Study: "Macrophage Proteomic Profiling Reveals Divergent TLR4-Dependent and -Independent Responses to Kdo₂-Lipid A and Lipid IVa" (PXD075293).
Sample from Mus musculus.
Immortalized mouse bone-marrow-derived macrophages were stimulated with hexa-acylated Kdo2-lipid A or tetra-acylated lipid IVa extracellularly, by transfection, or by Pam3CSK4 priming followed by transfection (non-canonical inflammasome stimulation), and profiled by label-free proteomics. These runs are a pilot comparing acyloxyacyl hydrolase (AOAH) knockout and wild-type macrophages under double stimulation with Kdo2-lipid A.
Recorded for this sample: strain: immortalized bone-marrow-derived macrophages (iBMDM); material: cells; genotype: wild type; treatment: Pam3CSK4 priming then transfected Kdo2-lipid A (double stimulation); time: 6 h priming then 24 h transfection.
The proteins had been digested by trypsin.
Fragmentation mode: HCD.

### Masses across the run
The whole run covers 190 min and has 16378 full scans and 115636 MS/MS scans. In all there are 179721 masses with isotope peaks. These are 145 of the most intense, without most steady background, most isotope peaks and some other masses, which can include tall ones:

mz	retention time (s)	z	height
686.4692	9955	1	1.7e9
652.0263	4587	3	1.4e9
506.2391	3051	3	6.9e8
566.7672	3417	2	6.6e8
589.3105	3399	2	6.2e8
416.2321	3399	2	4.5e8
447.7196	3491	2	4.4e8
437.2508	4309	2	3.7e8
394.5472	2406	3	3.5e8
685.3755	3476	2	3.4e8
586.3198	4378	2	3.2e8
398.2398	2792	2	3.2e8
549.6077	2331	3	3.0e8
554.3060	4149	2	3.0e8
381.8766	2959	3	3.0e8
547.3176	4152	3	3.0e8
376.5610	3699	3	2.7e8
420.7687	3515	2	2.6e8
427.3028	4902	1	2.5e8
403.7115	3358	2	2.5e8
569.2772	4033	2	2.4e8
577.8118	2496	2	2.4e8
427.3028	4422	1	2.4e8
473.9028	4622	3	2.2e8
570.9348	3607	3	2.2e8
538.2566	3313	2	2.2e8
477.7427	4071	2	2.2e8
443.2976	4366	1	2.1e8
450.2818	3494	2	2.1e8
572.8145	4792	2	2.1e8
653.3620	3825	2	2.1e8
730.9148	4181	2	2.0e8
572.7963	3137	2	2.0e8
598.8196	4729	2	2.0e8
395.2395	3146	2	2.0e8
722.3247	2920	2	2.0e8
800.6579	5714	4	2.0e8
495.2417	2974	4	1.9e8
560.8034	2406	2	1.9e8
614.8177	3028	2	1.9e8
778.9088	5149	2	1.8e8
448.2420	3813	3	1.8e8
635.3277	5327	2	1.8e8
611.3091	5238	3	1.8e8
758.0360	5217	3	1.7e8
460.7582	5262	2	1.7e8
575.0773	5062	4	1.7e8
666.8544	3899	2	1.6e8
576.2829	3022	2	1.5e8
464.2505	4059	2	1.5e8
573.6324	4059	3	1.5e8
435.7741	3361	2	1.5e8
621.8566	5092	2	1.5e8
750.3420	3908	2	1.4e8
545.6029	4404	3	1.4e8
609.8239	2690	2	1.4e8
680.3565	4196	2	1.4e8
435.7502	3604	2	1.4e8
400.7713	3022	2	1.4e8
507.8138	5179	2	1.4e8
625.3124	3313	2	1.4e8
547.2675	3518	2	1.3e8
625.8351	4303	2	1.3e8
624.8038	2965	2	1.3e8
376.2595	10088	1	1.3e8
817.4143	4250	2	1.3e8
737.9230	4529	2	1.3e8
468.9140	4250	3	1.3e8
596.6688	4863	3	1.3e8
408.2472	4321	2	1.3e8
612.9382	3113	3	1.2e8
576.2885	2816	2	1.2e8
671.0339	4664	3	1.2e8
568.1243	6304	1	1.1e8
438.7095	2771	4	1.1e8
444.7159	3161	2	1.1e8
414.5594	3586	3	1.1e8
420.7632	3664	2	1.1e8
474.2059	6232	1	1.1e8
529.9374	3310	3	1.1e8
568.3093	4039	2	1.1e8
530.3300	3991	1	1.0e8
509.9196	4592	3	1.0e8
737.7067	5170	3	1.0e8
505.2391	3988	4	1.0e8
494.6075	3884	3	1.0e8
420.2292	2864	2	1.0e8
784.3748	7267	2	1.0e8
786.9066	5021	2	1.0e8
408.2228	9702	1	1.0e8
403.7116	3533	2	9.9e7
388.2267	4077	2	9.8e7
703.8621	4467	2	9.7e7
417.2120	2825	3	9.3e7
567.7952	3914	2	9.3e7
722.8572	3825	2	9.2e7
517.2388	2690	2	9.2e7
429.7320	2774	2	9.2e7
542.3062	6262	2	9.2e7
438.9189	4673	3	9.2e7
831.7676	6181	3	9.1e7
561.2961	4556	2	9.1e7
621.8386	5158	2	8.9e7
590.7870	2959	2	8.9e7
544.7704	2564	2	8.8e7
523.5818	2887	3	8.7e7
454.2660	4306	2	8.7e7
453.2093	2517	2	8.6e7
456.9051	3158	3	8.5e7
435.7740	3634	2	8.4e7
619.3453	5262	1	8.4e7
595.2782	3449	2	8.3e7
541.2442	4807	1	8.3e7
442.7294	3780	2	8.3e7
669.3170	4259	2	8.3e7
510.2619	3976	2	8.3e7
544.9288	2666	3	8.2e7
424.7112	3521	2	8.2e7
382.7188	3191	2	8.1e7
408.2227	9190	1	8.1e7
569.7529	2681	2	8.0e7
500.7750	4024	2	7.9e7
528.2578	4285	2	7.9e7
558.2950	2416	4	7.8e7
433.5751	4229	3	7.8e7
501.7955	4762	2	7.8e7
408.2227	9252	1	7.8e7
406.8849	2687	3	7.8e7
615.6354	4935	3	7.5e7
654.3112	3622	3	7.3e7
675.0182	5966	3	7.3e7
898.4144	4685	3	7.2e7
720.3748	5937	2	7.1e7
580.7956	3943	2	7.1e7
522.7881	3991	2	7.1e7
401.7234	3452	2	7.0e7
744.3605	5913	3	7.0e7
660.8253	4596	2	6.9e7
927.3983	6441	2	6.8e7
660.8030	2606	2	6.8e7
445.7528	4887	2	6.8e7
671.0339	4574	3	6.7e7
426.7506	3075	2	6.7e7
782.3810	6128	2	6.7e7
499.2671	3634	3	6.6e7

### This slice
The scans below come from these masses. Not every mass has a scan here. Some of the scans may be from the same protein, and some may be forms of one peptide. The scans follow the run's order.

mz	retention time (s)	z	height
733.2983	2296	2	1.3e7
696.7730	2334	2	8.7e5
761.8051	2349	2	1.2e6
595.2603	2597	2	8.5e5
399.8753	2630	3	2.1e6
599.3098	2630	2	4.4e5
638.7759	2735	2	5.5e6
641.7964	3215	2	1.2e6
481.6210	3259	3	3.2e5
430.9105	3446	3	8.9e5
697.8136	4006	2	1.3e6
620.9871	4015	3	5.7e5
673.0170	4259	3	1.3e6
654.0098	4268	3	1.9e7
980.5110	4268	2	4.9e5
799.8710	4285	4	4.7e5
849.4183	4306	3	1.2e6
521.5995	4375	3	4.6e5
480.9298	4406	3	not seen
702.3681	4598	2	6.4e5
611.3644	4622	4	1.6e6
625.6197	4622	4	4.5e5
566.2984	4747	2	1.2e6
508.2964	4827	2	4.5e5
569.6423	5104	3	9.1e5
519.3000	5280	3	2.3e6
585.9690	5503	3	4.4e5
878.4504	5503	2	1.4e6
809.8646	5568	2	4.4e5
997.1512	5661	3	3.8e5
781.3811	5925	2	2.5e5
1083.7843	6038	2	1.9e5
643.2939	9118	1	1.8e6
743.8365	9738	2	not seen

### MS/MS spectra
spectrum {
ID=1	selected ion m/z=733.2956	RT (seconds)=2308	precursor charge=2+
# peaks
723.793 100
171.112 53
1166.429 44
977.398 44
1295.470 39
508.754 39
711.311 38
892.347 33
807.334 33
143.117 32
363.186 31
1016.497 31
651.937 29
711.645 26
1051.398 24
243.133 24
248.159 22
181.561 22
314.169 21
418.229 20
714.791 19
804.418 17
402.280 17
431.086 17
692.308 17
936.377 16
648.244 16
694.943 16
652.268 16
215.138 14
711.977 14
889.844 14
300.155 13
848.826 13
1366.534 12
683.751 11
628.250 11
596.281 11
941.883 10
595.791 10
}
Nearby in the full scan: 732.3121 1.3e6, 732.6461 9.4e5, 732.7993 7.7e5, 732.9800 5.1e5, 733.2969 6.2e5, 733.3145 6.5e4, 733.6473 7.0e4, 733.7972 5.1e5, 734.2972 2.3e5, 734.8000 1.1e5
Call: VAEDDEDDDVDTK
Conf.: 0.99
Assignments: {"a2": 143.117, "b2": 171.112, "y2": 248.159, "b3": 300.155, "y3": 363.186, "y11++": 648.244, "y12++": 683.751, "y6": 692.308, "y7": 807.334, "y8": 936.377, "y9": 1051.398, "y10": 1166.429, "y11": 1295.470}

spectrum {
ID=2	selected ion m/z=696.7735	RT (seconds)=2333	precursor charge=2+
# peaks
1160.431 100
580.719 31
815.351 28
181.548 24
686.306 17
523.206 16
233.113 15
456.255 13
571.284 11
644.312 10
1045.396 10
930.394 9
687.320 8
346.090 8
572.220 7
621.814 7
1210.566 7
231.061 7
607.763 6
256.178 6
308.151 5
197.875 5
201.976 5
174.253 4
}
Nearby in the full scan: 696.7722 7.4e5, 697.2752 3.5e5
Call: RVAEDDEDDDVD
Conf.: 0.99
Assignments: {"internal DD": 231.061, "y2": 233.113, "b2": 256.178, "internal DDD": 346.090, "b4": 456.255, "b9++": 523.206, "b5": 571.284, "b10++": 580.719, "b6": 686.306, "b7": 815.351, "b9": 1045.396, "b10": 1160.431}

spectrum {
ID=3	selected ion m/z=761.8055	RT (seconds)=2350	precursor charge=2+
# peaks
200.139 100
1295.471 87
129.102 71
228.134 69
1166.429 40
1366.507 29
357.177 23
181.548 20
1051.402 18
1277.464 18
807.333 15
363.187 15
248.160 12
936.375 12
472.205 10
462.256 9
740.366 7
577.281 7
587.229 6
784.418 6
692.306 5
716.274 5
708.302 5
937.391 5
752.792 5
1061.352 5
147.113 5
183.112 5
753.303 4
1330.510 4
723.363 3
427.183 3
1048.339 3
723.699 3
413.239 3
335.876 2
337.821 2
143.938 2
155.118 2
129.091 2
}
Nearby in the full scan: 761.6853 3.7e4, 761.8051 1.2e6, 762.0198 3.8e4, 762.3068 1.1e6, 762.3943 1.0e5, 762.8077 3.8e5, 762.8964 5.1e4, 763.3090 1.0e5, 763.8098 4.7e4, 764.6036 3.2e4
Against scan 1, this peptide measures about 57.02 Da heavier. Recurring here: scan 1's y2, y3, y6, y7, y8, y9, y10 and y11. Moved by the same mass: that scan's b2 to 228.134, b3 to 357.177.
Call: (cam)-VAEDDEDDDVDTK
Conf.: 0.85
Assignments: {"a1": 129.102, "y1": 147.113, "a2": 200.139, "b2": 228.134, "y2": 248.160, "b3": 357.177, "y3": 363.187, "y4": 462.256, "b4": 472.205, "y5": 577.281, "b5": 587.229, "y6": 692.306, "b6": 716.274, "precursor-H2O++": 752.792, "y7": 807.333, "y8": 936.375, "y9": 1051.402, "b9": 1061.352, "y10": 1166.429, "y11-H2O": 1277.464, "y11": 1295.471, "y12": 1366.507}

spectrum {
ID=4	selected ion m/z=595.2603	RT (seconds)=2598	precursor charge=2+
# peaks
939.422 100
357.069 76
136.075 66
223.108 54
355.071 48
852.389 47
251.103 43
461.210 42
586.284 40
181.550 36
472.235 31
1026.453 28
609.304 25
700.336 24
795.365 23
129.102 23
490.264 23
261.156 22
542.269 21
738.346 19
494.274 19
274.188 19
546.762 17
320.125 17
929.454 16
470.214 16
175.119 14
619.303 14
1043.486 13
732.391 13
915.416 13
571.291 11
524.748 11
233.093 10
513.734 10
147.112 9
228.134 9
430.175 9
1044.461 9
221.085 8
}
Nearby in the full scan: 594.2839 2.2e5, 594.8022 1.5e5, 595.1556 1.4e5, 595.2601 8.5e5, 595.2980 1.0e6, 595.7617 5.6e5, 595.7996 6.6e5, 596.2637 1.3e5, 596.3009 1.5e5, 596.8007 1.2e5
Call: YSSGGEDGYVR
Conf.: 0.99
Assignments: {"imm Y": 136.075, "y1": 175.119, "a2": 223.108, "b2-H2O": 233.093, "b2": 251.103, "y2": 274.188, "b3-H2O": 320.125, "y9-H2O++": 461.210, "y9++": 470.214, "y4": 494.274, "y10++": 513.734, "y5": 609.304, "y6": 738.346, "y7": 795.365, "y8": 852.389, "y9": 939.422, "y10": 1026.453}

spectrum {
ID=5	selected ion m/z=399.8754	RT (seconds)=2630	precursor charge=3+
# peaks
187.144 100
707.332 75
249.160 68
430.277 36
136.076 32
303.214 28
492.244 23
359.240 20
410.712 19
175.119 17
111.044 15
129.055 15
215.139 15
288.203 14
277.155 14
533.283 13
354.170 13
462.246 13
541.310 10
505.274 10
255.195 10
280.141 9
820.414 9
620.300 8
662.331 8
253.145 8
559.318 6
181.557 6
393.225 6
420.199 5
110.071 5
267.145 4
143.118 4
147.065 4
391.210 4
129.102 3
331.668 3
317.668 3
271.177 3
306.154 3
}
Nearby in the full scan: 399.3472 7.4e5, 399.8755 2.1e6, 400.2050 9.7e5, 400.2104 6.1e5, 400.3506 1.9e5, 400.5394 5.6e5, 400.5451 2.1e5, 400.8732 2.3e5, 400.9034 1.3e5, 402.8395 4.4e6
Call: TLYISDSDKR
Conf.: 0.99
Assignments: {"imm Y": 136.076, "y1": 175.119, "a2": 187.144, "b2": 215.139, "internal LY-CO": 249.160, "internal LY": 277.155, "y2": 303.214, "y6++": 354.170, "y7++": 410.712, "y8++": 492.244, "y4": 505.274, "y5": 620.300, "y6": 707.332, "y7": 820.414}

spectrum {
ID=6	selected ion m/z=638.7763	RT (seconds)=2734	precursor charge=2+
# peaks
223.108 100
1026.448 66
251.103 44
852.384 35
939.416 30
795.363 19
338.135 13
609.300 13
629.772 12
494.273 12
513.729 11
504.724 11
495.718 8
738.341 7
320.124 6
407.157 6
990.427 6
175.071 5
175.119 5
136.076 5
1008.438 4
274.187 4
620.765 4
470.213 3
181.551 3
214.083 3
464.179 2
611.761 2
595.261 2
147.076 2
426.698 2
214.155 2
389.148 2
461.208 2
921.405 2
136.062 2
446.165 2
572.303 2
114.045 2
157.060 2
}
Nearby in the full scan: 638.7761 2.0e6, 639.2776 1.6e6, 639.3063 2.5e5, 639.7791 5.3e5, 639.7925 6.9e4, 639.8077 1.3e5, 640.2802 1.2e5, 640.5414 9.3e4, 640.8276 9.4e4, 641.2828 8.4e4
Relative to scan 4, this peptide measures about 87.03 Da heavier. The peaks in common include that scan's y5, y6, y7, y8, y9, y9++, y10 and y10++. Moved by the same mass: that scan's b2 to 338.135 (b3 here).
Call: SYSSGGEDGYVR
Conf.: 0.99
Assignments: {"imm Y": 136.076, "internal SS-CO": 147.076, "internal SS-H2O": 157.060, "internal SS": 175.071, "y1": 175.119, "a2": 223.108, "b2": 251.103, "y2": 274.187, "b3-H2O": 320.124, "b3": 338.135, "b4-H2O": 407.157, "y8++": 426.698, "y9-H2O++": 461.208, "b5-H2O": 464.179, "y9++": 470.213, "y4": 494.273, "y10-H2O++": 504.724, "y10++": 513.729, "y11++": 595.261, "y5": 609.300, "precursor-H2O++": 629.772, "y6": 738.341, "y7": 795.363, "y8": 852.384, "y9-H2O": 921.405, "y9": 939.416, "y10-H2O": 1008.438, "y10": 1026.448}

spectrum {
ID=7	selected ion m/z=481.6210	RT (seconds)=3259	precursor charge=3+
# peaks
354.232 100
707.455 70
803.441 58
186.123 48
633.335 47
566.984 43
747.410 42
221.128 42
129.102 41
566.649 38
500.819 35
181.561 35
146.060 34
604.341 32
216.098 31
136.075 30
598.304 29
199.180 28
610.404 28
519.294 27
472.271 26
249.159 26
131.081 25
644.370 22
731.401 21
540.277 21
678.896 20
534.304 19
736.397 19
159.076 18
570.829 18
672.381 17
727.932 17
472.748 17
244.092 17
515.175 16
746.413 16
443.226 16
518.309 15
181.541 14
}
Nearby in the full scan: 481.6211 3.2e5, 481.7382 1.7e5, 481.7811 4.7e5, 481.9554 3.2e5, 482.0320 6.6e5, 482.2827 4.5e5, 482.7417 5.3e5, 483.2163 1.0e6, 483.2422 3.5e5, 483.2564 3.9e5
Call: VSQQPPVPPLRPK
Conf.: 0.85
Assignments: {"y1-H2O": 129.102, "y6++": 354.232, "b4": 443.226, "y9++": 500.819, "b5": 540.277, "y5": 610.404, "y6": 707.455, "b7": 736.397}

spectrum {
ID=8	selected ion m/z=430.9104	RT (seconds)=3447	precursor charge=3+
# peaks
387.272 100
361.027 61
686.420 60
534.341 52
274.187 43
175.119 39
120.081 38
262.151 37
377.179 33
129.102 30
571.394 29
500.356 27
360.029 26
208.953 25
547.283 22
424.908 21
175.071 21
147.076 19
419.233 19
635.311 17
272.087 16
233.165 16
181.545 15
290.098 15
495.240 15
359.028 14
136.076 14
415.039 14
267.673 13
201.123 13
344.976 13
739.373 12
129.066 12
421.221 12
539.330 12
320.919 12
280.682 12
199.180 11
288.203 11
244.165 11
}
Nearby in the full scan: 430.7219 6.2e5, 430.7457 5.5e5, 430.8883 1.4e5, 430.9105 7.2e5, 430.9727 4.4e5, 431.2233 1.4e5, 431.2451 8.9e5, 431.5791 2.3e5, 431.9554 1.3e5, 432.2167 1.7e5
Call: KINQDGTFLVR
Conf.: 0.90
Assignments: {"imm F": 120.081, "y1": 175.119, "y4++": 267.673, "y2": 274.187, "y3": 387.272, "precursor-H2O+++": 424.908, "y4": 534.341, "b7-H2O": 739.373}

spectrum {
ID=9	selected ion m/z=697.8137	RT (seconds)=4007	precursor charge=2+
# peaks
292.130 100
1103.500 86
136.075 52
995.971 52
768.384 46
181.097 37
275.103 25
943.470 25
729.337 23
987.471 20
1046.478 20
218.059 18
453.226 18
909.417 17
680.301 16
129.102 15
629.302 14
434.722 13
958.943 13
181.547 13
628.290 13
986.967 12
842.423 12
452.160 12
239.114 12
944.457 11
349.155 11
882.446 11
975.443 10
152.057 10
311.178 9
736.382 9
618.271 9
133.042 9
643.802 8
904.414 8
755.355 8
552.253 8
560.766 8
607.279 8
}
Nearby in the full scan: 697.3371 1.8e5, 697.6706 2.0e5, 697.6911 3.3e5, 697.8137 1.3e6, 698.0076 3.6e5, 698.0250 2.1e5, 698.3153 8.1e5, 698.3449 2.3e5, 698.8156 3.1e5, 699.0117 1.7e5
Call: YQC(cam)TLTHAAGC(cam)L
Conf.: 0.99
Assignments: {"imm C(cam)": 133.042, "imm Y": 136.075, "internal GC(cam)": 218.059, "internal TH": 239.114, "b2-NH3": 275.103, "b2": 292.130, "y3": 349.155, "b3": 452.160, "b10++": 552.253, "y11-H2O++": 607.279, "y6": 628.290, "y7": 729.337, "y8": 842.423, "y9": 943.470, "b8": 975.443, "b9": 1046.478, "b10": 1103.500}

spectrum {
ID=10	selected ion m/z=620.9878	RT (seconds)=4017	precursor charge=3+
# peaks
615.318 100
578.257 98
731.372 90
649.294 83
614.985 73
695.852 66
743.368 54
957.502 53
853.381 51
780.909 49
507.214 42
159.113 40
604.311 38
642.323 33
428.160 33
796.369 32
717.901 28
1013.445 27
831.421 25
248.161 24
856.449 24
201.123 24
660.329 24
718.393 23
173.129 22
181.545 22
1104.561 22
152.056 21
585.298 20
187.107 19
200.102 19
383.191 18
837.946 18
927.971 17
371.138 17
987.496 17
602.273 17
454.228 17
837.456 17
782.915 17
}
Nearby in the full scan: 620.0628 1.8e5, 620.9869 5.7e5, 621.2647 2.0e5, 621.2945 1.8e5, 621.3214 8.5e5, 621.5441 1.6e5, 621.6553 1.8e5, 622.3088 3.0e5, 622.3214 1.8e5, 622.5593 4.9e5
Call: QASLAANTFTITGHAETK
Conf.: 0.99
Assignments: {"internal SL-CO": 173.129, "b2": 200.102, "internal SL": 201.123, "y2": 248.161, "b4-NH3": 383.191, "b5-NH3": 454.228, "y5": 585.298, "precursor-H2O+++": 614.985, "precursor-NH3+++": 615.318, "y6": 642.323, "y12++": 660.329, "y13++": 695.852, "y14++": 731.372, "y7": 743.368, "y16++": 831.421, "y8": 856.449, "y9": 957.502, "b10-H2O": 987.496, "y10": 1104.561}

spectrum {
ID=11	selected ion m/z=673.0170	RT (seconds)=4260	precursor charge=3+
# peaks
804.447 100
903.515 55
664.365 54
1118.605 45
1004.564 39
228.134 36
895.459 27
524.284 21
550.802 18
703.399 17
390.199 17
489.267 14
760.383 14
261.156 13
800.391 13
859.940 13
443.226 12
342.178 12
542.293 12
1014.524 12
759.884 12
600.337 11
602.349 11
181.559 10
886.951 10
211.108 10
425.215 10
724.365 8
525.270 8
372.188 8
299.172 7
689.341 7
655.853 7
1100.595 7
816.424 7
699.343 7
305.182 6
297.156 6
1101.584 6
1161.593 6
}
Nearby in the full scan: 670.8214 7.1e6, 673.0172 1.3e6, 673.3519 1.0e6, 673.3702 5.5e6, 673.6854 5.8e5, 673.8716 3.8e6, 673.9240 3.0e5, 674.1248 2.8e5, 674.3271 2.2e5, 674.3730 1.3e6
Call: VQASLAANTFTITGHAETK(cam)
Conf.: 0.35
Next best: VQASLAANTFTITGH(cam)AETK, 0.20; VQASLAANTFTITGHAE(cam)TK, 0.10
Assignments (best match): {"b2-NH3": 211.108, "b2": 228.134, "b3": 299.172, "y2": 305.182, "y6": 699.343, "y13++": 724.365, "y14++": 759.884, "y14++ M+1": 760.383, "y7": 800.391, "y15++": 816.424, "y16++": 859.940, "y17-NH3++": 886.951, "y17++": 895.459, "y9": 1014.524, "y10": 1161.593}

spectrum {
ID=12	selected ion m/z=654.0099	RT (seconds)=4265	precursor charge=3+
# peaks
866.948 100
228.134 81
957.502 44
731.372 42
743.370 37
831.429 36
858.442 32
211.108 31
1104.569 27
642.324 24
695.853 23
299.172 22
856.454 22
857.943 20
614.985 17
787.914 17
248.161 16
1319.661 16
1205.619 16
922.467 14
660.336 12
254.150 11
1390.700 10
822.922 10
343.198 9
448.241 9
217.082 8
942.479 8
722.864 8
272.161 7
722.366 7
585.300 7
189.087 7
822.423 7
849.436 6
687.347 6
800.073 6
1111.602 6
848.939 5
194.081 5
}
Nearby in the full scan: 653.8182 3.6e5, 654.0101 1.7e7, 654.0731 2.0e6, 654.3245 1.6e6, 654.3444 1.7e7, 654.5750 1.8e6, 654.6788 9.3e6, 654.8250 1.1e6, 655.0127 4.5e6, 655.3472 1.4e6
Relative to scan 10, this peptide measures about 99.07 Da heavier. Recurring here: scan 10's y5, y6, y7, y9, y12++, y13++, y14++ and y16++. Moved by the same mass: that scan's b2 to 299.172 (b3 here).
Call: VQASLAANTFTITGHAETK
Conf.: 0.99
Assignments: {"b2-NH3": 211.108, "b2": 228.134, "y2": 248.161, "internal ASL-H2O": 254.150, "internal ASL": 272.161, "b3": 299.172, "internal ASLA": 343.198, "y4": 448.241, "y5": 585.300, "y6": 642.324, "y12++": 660.336, "y13-NH3++": 687.347, "y13++": 695.853, "y14-H2O++": 722.366, "y14-NH3++": 722.864, "y14++": 731.372, "y7": 743.370, "y15++": 787.914, "y16-H2O++": 822.423, "y16-NH3++": 822.922, "y16++": 831.429, "b9": 856.454, "y17-H2O++": 857.943, "y17-NH3++": 858.442, "y17++": 866.948, "y18-NH3++": 922.467, "y9": 957.502, "b11": 1104.569, "y11": 1205.619, "y12": 1319.661, "y13": 1390.700}

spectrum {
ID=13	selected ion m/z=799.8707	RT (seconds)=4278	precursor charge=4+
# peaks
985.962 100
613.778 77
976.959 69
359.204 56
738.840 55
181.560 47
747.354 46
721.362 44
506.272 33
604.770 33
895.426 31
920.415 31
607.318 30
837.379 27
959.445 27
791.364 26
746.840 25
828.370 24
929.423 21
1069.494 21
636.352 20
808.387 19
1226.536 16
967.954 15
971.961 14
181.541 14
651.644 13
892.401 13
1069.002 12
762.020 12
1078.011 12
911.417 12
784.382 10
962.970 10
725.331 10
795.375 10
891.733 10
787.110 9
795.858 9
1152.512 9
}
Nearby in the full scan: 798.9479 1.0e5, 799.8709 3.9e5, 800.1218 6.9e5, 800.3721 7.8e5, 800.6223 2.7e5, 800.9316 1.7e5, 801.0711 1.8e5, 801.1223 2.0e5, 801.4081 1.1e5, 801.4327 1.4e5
Call: ENDEDDVHQRPLPQPSLPSM(ox)SSNTFPSR
Conf.: 0.90
Assignments: {"y3": 359.204, "y4": 506.272, "y11-H2O++": 604.770, "y5": 607.318, "y11++": 613.778, "y6": 721.362, "y7-NH3": 791.364, "y7": 808.387, "b14-H2O++": 828.370, "b14++": 837.379, "y8": 895.426, "b16-H2O++": 920.415, "b16++": 929.423, "b17-H2O++": 976.959, "b17++": 985.962, "b19-H2O++": 1069.002, "b19-NH3++": 1069.494, "b19++": 1078.011, "y11": 1226.536}

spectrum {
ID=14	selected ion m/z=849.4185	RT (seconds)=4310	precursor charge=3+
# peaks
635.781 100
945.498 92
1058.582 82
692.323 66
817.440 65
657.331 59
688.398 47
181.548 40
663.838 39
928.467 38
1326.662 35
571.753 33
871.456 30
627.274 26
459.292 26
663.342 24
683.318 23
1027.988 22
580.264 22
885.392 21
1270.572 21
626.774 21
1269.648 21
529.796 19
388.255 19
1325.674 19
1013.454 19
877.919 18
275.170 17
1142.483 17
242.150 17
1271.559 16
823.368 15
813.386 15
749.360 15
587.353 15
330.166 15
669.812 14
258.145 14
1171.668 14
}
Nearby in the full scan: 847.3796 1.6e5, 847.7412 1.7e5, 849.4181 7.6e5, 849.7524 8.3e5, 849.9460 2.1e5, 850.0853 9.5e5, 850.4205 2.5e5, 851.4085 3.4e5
Call: unidentified

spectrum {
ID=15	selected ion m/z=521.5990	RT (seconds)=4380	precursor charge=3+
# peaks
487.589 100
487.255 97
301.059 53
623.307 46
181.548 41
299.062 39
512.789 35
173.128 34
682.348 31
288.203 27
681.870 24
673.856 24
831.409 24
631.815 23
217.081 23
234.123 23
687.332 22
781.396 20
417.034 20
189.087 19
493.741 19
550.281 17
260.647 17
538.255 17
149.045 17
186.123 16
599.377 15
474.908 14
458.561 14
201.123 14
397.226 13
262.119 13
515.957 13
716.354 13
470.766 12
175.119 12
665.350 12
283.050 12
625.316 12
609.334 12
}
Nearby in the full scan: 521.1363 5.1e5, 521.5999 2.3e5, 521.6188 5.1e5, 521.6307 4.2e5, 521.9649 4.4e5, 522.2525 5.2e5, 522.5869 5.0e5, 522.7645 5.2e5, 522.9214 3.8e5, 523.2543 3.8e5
Call: SEELNKDLNPFTR
Conf.: 0.90
Assignments: {"y1": 175.119, "a2": 189.087, "b2": 217.081, "y4++": 260.647, "y8-NH3++": 487.255, "y10++": 609.334, "y11++": 673.856}

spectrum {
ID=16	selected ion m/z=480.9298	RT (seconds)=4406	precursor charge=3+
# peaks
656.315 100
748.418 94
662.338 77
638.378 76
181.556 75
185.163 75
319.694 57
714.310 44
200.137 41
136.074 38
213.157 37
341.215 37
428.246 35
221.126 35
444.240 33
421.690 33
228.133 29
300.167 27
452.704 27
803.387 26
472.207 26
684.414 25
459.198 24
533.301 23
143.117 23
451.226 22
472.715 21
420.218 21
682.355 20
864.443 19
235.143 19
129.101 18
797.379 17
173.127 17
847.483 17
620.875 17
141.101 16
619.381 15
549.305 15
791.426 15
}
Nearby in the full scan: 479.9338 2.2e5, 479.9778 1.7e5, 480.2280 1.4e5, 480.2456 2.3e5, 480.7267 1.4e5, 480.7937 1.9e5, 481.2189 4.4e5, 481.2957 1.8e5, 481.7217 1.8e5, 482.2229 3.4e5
Call: KESVPDFPLSPPK
Conf.: 0.90
Assignments: {"y1-H2O": 129.101, "y6++": 319.694, "y3": 341.215, "y4": 428.246, "b4": 444.240, "y6": 638.378, "b6": 656.315, "b7": 803.387}

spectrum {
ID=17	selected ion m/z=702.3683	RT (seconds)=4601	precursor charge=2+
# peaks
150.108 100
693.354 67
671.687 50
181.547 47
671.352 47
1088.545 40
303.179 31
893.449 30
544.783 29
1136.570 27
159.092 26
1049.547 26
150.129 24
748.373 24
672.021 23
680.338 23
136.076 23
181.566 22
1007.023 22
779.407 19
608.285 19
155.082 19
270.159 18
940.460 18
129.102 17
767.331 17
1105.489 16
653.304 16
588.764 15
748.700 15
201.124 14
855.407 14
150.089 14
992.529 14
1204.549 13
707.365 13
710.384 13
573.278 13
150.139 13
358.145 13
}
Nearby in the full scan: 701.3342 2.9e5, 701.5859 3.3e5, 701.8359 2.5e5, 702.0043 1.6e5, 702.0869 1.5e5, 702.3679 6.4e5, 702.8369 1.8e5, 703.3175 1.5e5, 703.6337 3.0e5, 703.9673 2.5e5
Call: GPLSGVNVVYDQR
Conf.: 0.99
Assignments: {"imm Y": 136.076, "b2": 155.082, "y2": 303.179, "y5": 680.338, "b8-NH3": 707.365, "y6": 779.407, "y7": 893.449, "y8": 992.529, "y9": 1049.547, "y10": 1136.570}

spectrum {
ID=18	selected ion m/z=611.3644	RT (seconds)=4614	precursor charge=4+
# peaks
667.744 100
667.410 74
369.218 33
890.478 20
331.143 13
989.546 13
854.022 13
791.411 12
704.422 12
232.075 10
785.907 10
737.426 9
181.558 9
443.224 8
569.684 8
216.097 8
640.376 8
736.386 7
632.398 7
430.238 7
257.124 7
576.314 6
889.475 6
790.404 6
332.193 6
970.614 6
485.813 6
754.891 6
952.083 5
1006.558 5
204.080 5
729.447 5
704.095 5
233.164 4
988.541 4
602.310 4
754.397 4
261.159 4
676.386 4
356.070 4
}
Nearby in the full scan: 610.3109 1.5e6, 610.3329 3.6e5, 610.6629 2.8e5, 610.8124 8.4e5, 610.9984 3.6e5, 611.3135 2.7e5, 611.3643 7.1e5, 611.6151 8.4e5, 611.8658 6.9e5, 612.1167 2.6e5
Call: VSQQPPVPPLRPKPALPPLPTGR
Conf.: 0.90
Assignments: {"y7++": 369.218, "y4": 430.238, "b4": 443.224, "y16+++": 569.684, "y6": 640.376, "y19+++": 667.410, "y19+++ M+1": 667.744, "y7": 737.426, "y16++": 854.022, "y18++": 952.083}
Apparently also in the isolation window: C(cam)AVVDVPFGGAK (2+), giving b2 232.075, b3 331.143, y4 332.193, y6 576.314, y8 790.404, y9 889.475, y10 988.541

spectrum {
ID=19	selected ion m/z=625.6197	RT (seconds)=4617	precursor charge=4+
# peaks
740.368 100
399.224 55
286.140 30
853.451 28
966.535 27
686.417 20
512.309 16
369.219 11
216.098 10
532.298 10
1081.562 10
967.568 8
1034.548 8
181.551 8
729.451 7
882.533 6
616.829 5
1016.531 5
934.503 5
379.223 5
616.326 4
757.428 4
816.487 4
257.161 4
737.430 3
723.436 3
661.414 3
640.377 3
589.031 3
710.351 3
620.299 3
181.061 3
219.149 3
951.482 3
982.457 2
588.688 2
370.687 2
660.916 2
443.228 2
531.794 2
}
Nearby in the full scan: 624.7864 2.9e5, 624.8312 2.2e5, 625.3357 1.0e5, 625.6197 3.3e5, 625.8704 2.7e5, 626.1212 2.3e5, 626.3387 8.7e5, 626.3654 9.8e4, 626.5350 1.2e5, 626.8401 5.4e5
Call: not identified

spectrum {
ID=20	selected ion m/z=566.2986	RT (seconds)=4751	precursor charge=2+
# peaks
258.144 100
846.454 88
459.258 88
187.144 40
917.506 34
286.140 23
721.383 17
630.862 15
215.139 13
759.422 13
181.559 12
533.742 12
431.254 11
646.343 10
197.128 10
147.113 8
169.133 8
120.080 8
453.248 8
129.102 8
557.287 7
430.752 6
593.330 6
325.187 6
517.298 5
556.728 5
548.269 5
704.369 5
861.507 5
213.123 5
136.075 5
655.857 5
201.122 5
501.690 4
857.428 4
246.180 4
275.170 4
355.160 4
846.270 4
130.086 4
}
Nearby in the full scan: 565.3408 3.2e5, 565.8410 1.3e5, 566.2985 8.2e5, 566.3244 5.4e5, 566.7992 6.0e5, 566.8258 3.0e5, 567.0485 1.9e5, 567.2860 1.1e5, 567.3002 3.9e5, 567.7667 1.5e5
Call: D(cam)LSLEEIQK
Conf.: 0.35
Next best: (cam)-DLSLEEIQK, 0.30
Assignments (best match): {"y1-H2O": 129.102, "y1-NH3": 130.086, "y1": 147.113, "internal LS": 201.122, "a2": 258.144, "y2": 275.170, "b2": 286.140, "b3-H2O": 355.160, "y4": 517.298, "precursor-H2O++": 557.287, "y5": 646.343, "y6": 759.422, "y7": 846.454, "b7": 857.428}

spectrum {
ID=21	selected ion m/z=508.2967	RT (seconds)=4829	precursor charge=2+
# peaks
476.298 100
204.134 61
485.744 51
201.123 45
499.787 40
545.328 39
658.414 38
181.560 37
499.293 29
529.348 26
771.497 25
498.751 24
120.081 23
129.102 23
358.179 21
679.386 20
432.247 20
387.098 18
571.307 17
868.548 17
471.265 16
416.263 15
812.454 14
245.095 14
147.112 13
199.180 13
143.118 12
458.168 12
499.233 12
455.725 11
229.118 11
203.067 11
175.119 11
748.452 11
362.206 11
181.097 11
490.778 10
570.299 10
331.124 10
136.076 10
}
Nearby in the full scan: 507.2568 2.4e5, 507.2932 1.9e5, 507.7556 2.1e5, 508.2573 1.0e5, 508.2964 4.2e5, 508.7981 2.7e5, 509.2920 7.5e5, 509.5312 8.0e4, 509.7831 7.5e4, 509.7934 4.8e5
Call: M(ox)PLLLIDGK
Conf.: 0.99
Assignments: {"y1-H2O": 129.102, "y1": 147.112, "b2-CH4SO": 181.097, "y2": 204.134, "b2": 245.095, "b3": 358.179, "y4": 432.247, "b4": 471.265, "precursor-CH4SO++": 476.298, "precursor-H2O++": 499.293, "precursor-NH3++": 499.787, "y5": 545.328, "y6": 658.414, "y7": 771.497, "b7": 812.454, "y8": 868.548}

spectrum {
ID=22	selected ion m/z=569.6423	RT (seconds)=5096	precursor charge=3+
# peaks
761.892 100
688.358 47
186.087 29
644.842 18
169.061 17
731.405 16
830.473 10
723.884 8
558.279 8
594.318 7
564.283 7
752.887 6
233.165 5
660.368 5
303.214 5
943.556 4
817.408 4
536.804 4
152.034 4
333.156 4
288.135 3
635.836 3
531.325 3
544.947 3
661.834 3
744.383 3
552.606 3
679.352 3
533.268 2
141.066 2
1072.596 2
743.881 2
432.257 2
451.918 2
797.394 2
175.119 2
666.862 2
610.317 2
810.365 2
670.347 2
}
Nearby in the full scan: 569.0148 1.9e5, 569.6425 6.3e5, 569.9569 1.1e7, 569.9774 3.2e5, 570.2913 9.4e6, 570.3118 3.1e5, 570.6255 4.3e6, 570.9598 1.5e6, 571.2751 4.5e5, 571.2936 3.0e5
Call: FLNLTENDIQKFPK
Conf.: 0.60
Assignments: {"a2": 233.165, "y10++": 610.317, "y11++": 666.862, "y12++": 723.884}
Apparently also in the isolation window: GQFSTDELVAEVEKR (3+), giving y1 175.119, b2 186.087, y2 303.214, b3 333.156, y3 432.257, y4 531.325, y5 660.368, y6 731.405, y7 830.473, y8 943.556, y9 1072.596

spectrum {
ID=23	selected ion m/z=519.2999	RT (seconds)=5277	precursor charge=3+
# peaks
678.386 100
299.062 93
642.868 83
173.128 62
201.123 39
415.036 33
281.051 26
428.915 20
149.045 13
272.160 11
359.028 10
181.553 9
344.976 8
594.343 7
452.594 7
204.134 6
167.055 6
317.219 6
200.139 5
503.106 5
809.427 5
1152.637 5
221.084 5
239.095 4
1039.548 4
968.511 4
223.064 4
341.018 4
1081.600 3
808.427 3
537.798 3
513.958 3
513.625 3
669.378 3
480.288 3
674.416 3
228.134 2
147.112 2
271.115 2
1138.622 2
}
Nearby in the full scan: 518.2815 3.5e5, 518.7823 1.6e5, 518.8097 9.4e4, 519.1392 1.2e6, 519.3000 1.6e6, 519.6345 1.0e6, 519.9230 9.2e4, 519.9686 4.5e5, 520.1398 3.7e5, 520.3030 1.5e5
Call: SLAPLDREPFILGK
Conf.: 0.99
Assignments: {"y1": 147.112, "a2": 173.128, "b2": 201.123, "y2": 204.134, "b3": 272.160, "y3": 317.219, "y11+++": 428.915, "y12+++": 452.594, "y8++": 480.288, "precursor-NH3+++": 513.625, "precursor-NH3+++ M+1": 513.958, "y9++": 537.798, "y10++": 594.343, "y11++": 642.868, "y12-H2O++": 669.378, "y6": 674.416, "y12++": 678.386}

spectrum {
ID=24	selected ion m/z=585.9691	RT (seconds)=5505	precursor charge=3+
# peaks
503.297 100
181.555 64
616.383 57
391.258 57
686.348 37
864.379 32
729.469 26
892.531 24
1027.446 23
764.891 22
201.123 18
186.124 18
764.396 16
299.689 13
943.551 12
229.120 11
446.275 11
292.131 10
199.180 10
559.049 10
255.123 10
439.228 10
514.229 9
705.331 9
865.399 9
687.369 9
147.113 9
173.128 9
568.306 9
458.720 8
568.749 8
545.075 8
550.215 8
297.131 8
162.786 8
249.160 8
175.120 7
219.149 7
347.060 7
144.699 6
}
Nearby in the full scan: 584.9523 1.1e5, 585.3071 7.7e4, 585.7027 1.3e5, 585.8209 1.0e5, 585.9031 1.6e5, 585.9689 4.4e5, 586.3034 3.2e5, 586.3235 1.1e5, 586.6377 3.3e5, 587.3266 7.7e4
Call: YQEESQVYLLGTGLR
Conf.: 0.99
Assignments: {"y1": 175.120, "b2": 292.131, "y6-H2O++": 299.689, "y4": 446.275, "y5": 503.297, "b4": 550.215, "y6": 616.383, "y7": 729.469, "b7": 864.379, "y8": 892.531, "b8": 1027.446}

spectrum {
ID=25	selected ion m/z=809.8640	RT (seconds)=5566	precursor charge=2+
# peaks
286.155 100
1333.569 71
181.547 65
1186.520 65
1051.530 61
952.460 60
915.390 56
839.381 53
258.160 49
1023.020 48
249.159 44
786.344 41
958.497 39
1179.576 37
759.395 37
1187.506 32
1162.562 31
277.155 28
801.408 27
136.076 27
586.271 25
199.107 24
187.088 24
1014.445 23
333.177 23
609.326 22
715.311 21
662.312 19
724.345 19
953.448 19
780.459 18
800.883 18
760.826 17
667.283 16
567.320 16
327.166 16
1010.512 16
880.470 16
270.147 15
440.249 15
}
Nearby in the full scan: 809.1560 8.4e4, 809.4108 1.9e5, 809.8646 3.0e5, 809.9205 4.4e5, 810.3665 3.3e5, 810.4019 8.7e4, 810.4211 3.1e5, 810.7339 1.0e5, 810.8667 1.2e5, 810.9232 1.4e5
Call: VWFGDVEAETM(ox)YR
Conf.: 0.99
Assignments: {"imm Y": 136.076, "a2": 258.160, "b2": 286.155, "y4": 586.271, "y11++": 667.283, "y5": 715.311, "y6": 786.344, "y7": 915.390, "y8": 1014.445, "y10": 1186.520, "y11": 1333.569}

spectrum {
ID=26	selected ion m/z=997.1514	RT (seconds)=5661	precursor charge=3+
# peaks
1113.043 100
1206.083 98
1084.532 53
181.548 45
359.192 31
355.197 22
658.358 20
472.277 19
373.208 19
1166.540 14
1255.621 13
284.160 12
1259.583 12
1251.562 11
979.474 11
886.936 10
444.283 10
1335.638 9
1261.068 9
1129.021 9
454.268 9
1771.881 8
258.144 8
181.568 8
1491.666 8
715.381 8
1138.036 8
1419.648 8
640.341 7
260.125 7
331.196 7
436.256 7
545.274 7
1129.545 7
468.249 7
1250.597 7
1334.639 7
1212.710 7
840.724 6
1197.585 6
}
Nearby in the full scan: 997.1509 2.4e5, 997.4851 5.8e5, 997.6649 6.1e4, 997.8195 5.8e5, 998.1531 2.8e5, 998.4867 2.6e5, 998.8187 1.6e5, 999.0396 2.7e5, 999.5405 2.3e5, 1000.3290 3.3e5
Call: ITSAVWGP(ox)LGEC(cam)VIAGHESGELNQYSAK
Conf.: 0.35
Assignments: {"internal SAV": 258.144, "internal TSA": 260.125, "b3-H2O": 284.160, "b4-H2O": 355.197, "internal TSAV": 359.192, "b4": 373.208, "a5": 444.283, "b5-H2O": 454.268, "y4": 468.249, "b5": 472.277, "b6-H2O": 640.341, "b6": 658.358, "b7": 715.381, "y21-H2O++": 1129.021, "y21-NH3++": 1129.545, "y21++": 1138.036, "y22++": 1166.540, "b23++": 1197.585, "y23-H2O++": 1250.597, "y23++": 1259.583, "b25-NH3++": 1334.639, "y25-H2O++": 1335.638, "y13": 1419.648}

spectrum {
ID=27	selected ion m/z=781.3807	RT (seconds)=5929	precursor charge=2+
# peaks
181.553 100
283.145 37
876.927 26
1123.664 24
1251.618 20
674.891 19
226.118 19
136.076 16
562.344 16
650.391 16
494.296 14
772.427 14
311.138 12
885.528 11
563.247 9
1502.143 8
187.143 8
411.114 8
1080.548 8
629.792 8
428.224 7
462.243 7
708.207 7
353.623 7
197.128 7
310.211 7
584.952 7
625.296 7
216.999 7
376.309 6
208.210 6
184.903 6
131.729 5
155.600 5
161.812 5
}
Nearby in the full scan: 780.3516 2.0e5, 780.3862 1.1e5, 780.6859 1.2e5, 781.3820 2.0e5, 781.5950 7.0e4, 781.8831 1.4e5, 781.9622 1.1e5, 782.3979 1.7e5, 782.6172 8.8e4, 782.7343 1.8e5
Call: FYGNSDDIGVFLSK
Conf.: 0.85
Assignments: {"imm Y": 136.076, "a2": 283.145, "b2": 311.138, "y4": 494.296, "y6": 650.391, "y10": 1080.548, "y12": 1251.618}

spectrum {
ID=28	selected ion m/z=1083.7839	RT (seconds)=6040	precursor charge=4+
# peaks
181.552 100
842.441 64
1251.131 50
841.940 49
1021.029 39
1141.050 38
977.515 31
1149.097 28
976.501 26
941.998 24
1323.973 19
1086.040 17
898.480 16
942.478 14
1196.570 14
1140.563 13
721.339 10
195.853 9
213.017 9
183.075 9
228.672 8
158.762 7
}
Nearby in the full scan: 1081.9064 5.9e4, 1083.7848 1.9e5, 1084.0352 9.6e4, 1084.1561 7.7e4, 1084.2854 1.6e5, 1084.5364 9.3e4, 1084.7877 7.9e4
Call: NTFPLAHMP(ox)GAFSESNIGFQQSASLPPYFSQGPGNRPPLR as its M+1 isotope
Conf.: 0.35
Next best: NTFPLAHM(ox)PGAFSESNIGFQQSASLPPYFSQGPGNRPPLR as its M+1 isotope, 0.20
Assignments (best match): {"y15++": 841.940, "y15++ M+1": 842.441, "y16++": 898.480, "y17++": 941.998, "y18++": 977.515, "y19++": 1021.029, "y32+++": 1140.563, "y21++": 1149.097, "y23++": 1251.131}

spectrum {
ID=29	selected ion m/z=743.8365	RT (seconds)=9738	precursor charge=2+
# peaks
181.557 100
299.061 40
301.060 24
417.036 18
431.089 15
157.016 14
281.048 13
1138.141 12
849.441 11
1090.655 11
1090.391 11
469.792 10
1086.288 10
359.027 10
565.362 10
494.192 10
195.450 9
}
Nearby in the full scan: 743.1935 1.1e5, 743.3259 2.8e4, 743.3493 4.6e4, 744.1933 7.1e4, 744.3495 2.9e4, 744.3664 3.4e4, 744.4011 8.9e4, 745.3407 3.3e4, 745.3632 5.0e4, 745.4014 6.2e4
Call: no reliable match

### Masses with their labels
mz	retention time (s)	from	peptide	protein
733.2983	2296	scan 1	VAEDDEDDDVDTK	Ptma
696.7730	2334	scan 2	RVAEDDEDDDVD	Ptma
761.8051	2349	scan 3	(cam)-VAEDDEDDDVDTK	Ptma
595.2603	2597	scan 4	YSSGGEDGYVR	Eif3i
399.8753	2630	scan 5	TLYISDSDKR	Rbpj
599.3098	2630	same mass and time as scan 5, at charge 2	TLYISDSDKR	Rbpj
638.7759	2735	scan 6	SYSSGGEDGYVR	Eif3i
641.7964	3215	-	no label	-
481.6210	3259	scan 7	VSQQPPVPPLRPK	Lcp2
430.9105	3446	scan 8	KINQDGTFLVR	Lcp2
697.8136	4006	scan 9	YQC(cam)TLTHAAGC(cam)L	Lcp2
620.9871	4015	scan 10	QASLAANTFTITGHAETK	Btf3
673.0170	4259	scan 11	VQASLAANTFTITGHAETK(cam) (only a guess)	Btf3, if the peptide is right
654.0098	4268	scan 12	VQASLAANTFTITGHAETK	Btf3
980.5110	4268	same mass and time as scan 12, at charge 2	VQASLAANTFTITGHAETK	Btf3
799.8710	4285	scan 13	ENDEDDVHQRPLPQPSLPSM(ox)SSNTFPSR	Lcp2
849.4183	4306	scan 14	no label	-
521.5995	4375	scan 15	SEELNKDLNPFTR	Yrdc
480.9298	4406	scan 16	KESVPDFPLSPPK	Stmn1
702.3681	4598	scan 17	GPLSGVNVVYDQR	Tra2a
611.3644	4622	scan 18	VSQQPPVPPLRPKPALPPLPTGR	Lcp2
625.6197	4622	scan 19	no label	-
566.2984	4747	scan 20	D(cam)LSLEEIQK (only a guess)	Stmn1 (or a close relative), if the peptide is right
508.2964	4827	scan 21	M(ox)PLLLIDGK	Lcp2
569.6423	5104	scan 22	FLNLTENDIQKFPK (uncertain)	Lcp2, if the peptide is right
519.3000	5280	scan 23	SLAPLDREPFILGK	Lcp2
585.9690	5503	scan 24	YQEESQVYLLGTGLR	Lcp2
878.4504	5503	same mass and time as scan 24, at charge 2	YQEESQVYLLGTGLR	Lcp2
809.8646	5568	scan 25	VWFGDVEAETM(ox)YR	Rbpj (or a close relative)
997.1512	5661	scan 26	ITSAVWGP(ox)LGEC(cam)VIAGHESGELNQYSAK (only a guess)	Eif3i, if the peptide is right
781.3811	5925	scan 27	FYGNSDDIGVFLSK	Rbpj
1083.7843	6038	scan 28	NTFPLAHMP(ox)GAFSESNIGFQQSASLPPYFSQGPGNRPPLR as its M+1 isotope (only a guess)	Lcp2, if the peptide is right
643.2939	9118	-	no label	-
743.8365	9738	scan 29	no label	-

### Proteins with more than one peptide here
- Scans 1, 2 and 3: 2 peptides of Prothymosin alpha (Ptma, P26350). These scans cover residues 90-103 of its 111 residues.
- Scans 4 and 6: 2 peptides of Eukaryotic translation initiation factor 3 subunit I (Eif3i, Q9QZD9). These scans cover residues 299-310 of its 325 residues. Scan 26 may belong here too.
- Scans 5, 25 and 27: 3 peptides of Recombining binding protein suppressor of hairless (Rbpj, P31266). These scans cover residues 153-162, 172-185 and 410-422 of its 526 residues. 1 of the peptides could also come from a close relative.
- Scans 7, 8, 9, 13, 18, 21, 23 and 24: 8 peptides of Lymphocyte cytosolic protein 2 (Lcp2, Q60787). These scans cover residues 182-204, 246-259, 318-345, 438-448, 476-490, 508-516 and 522-533 of its 533 residues. Scans 22 and 28 may belong here too.
- Scans 10 and 12: 2 peptides of Transcription factor BTF3 (Btf3, Q64152). These scans cover residues 121-139 of its 204 residues. Scan 11 may belong here too.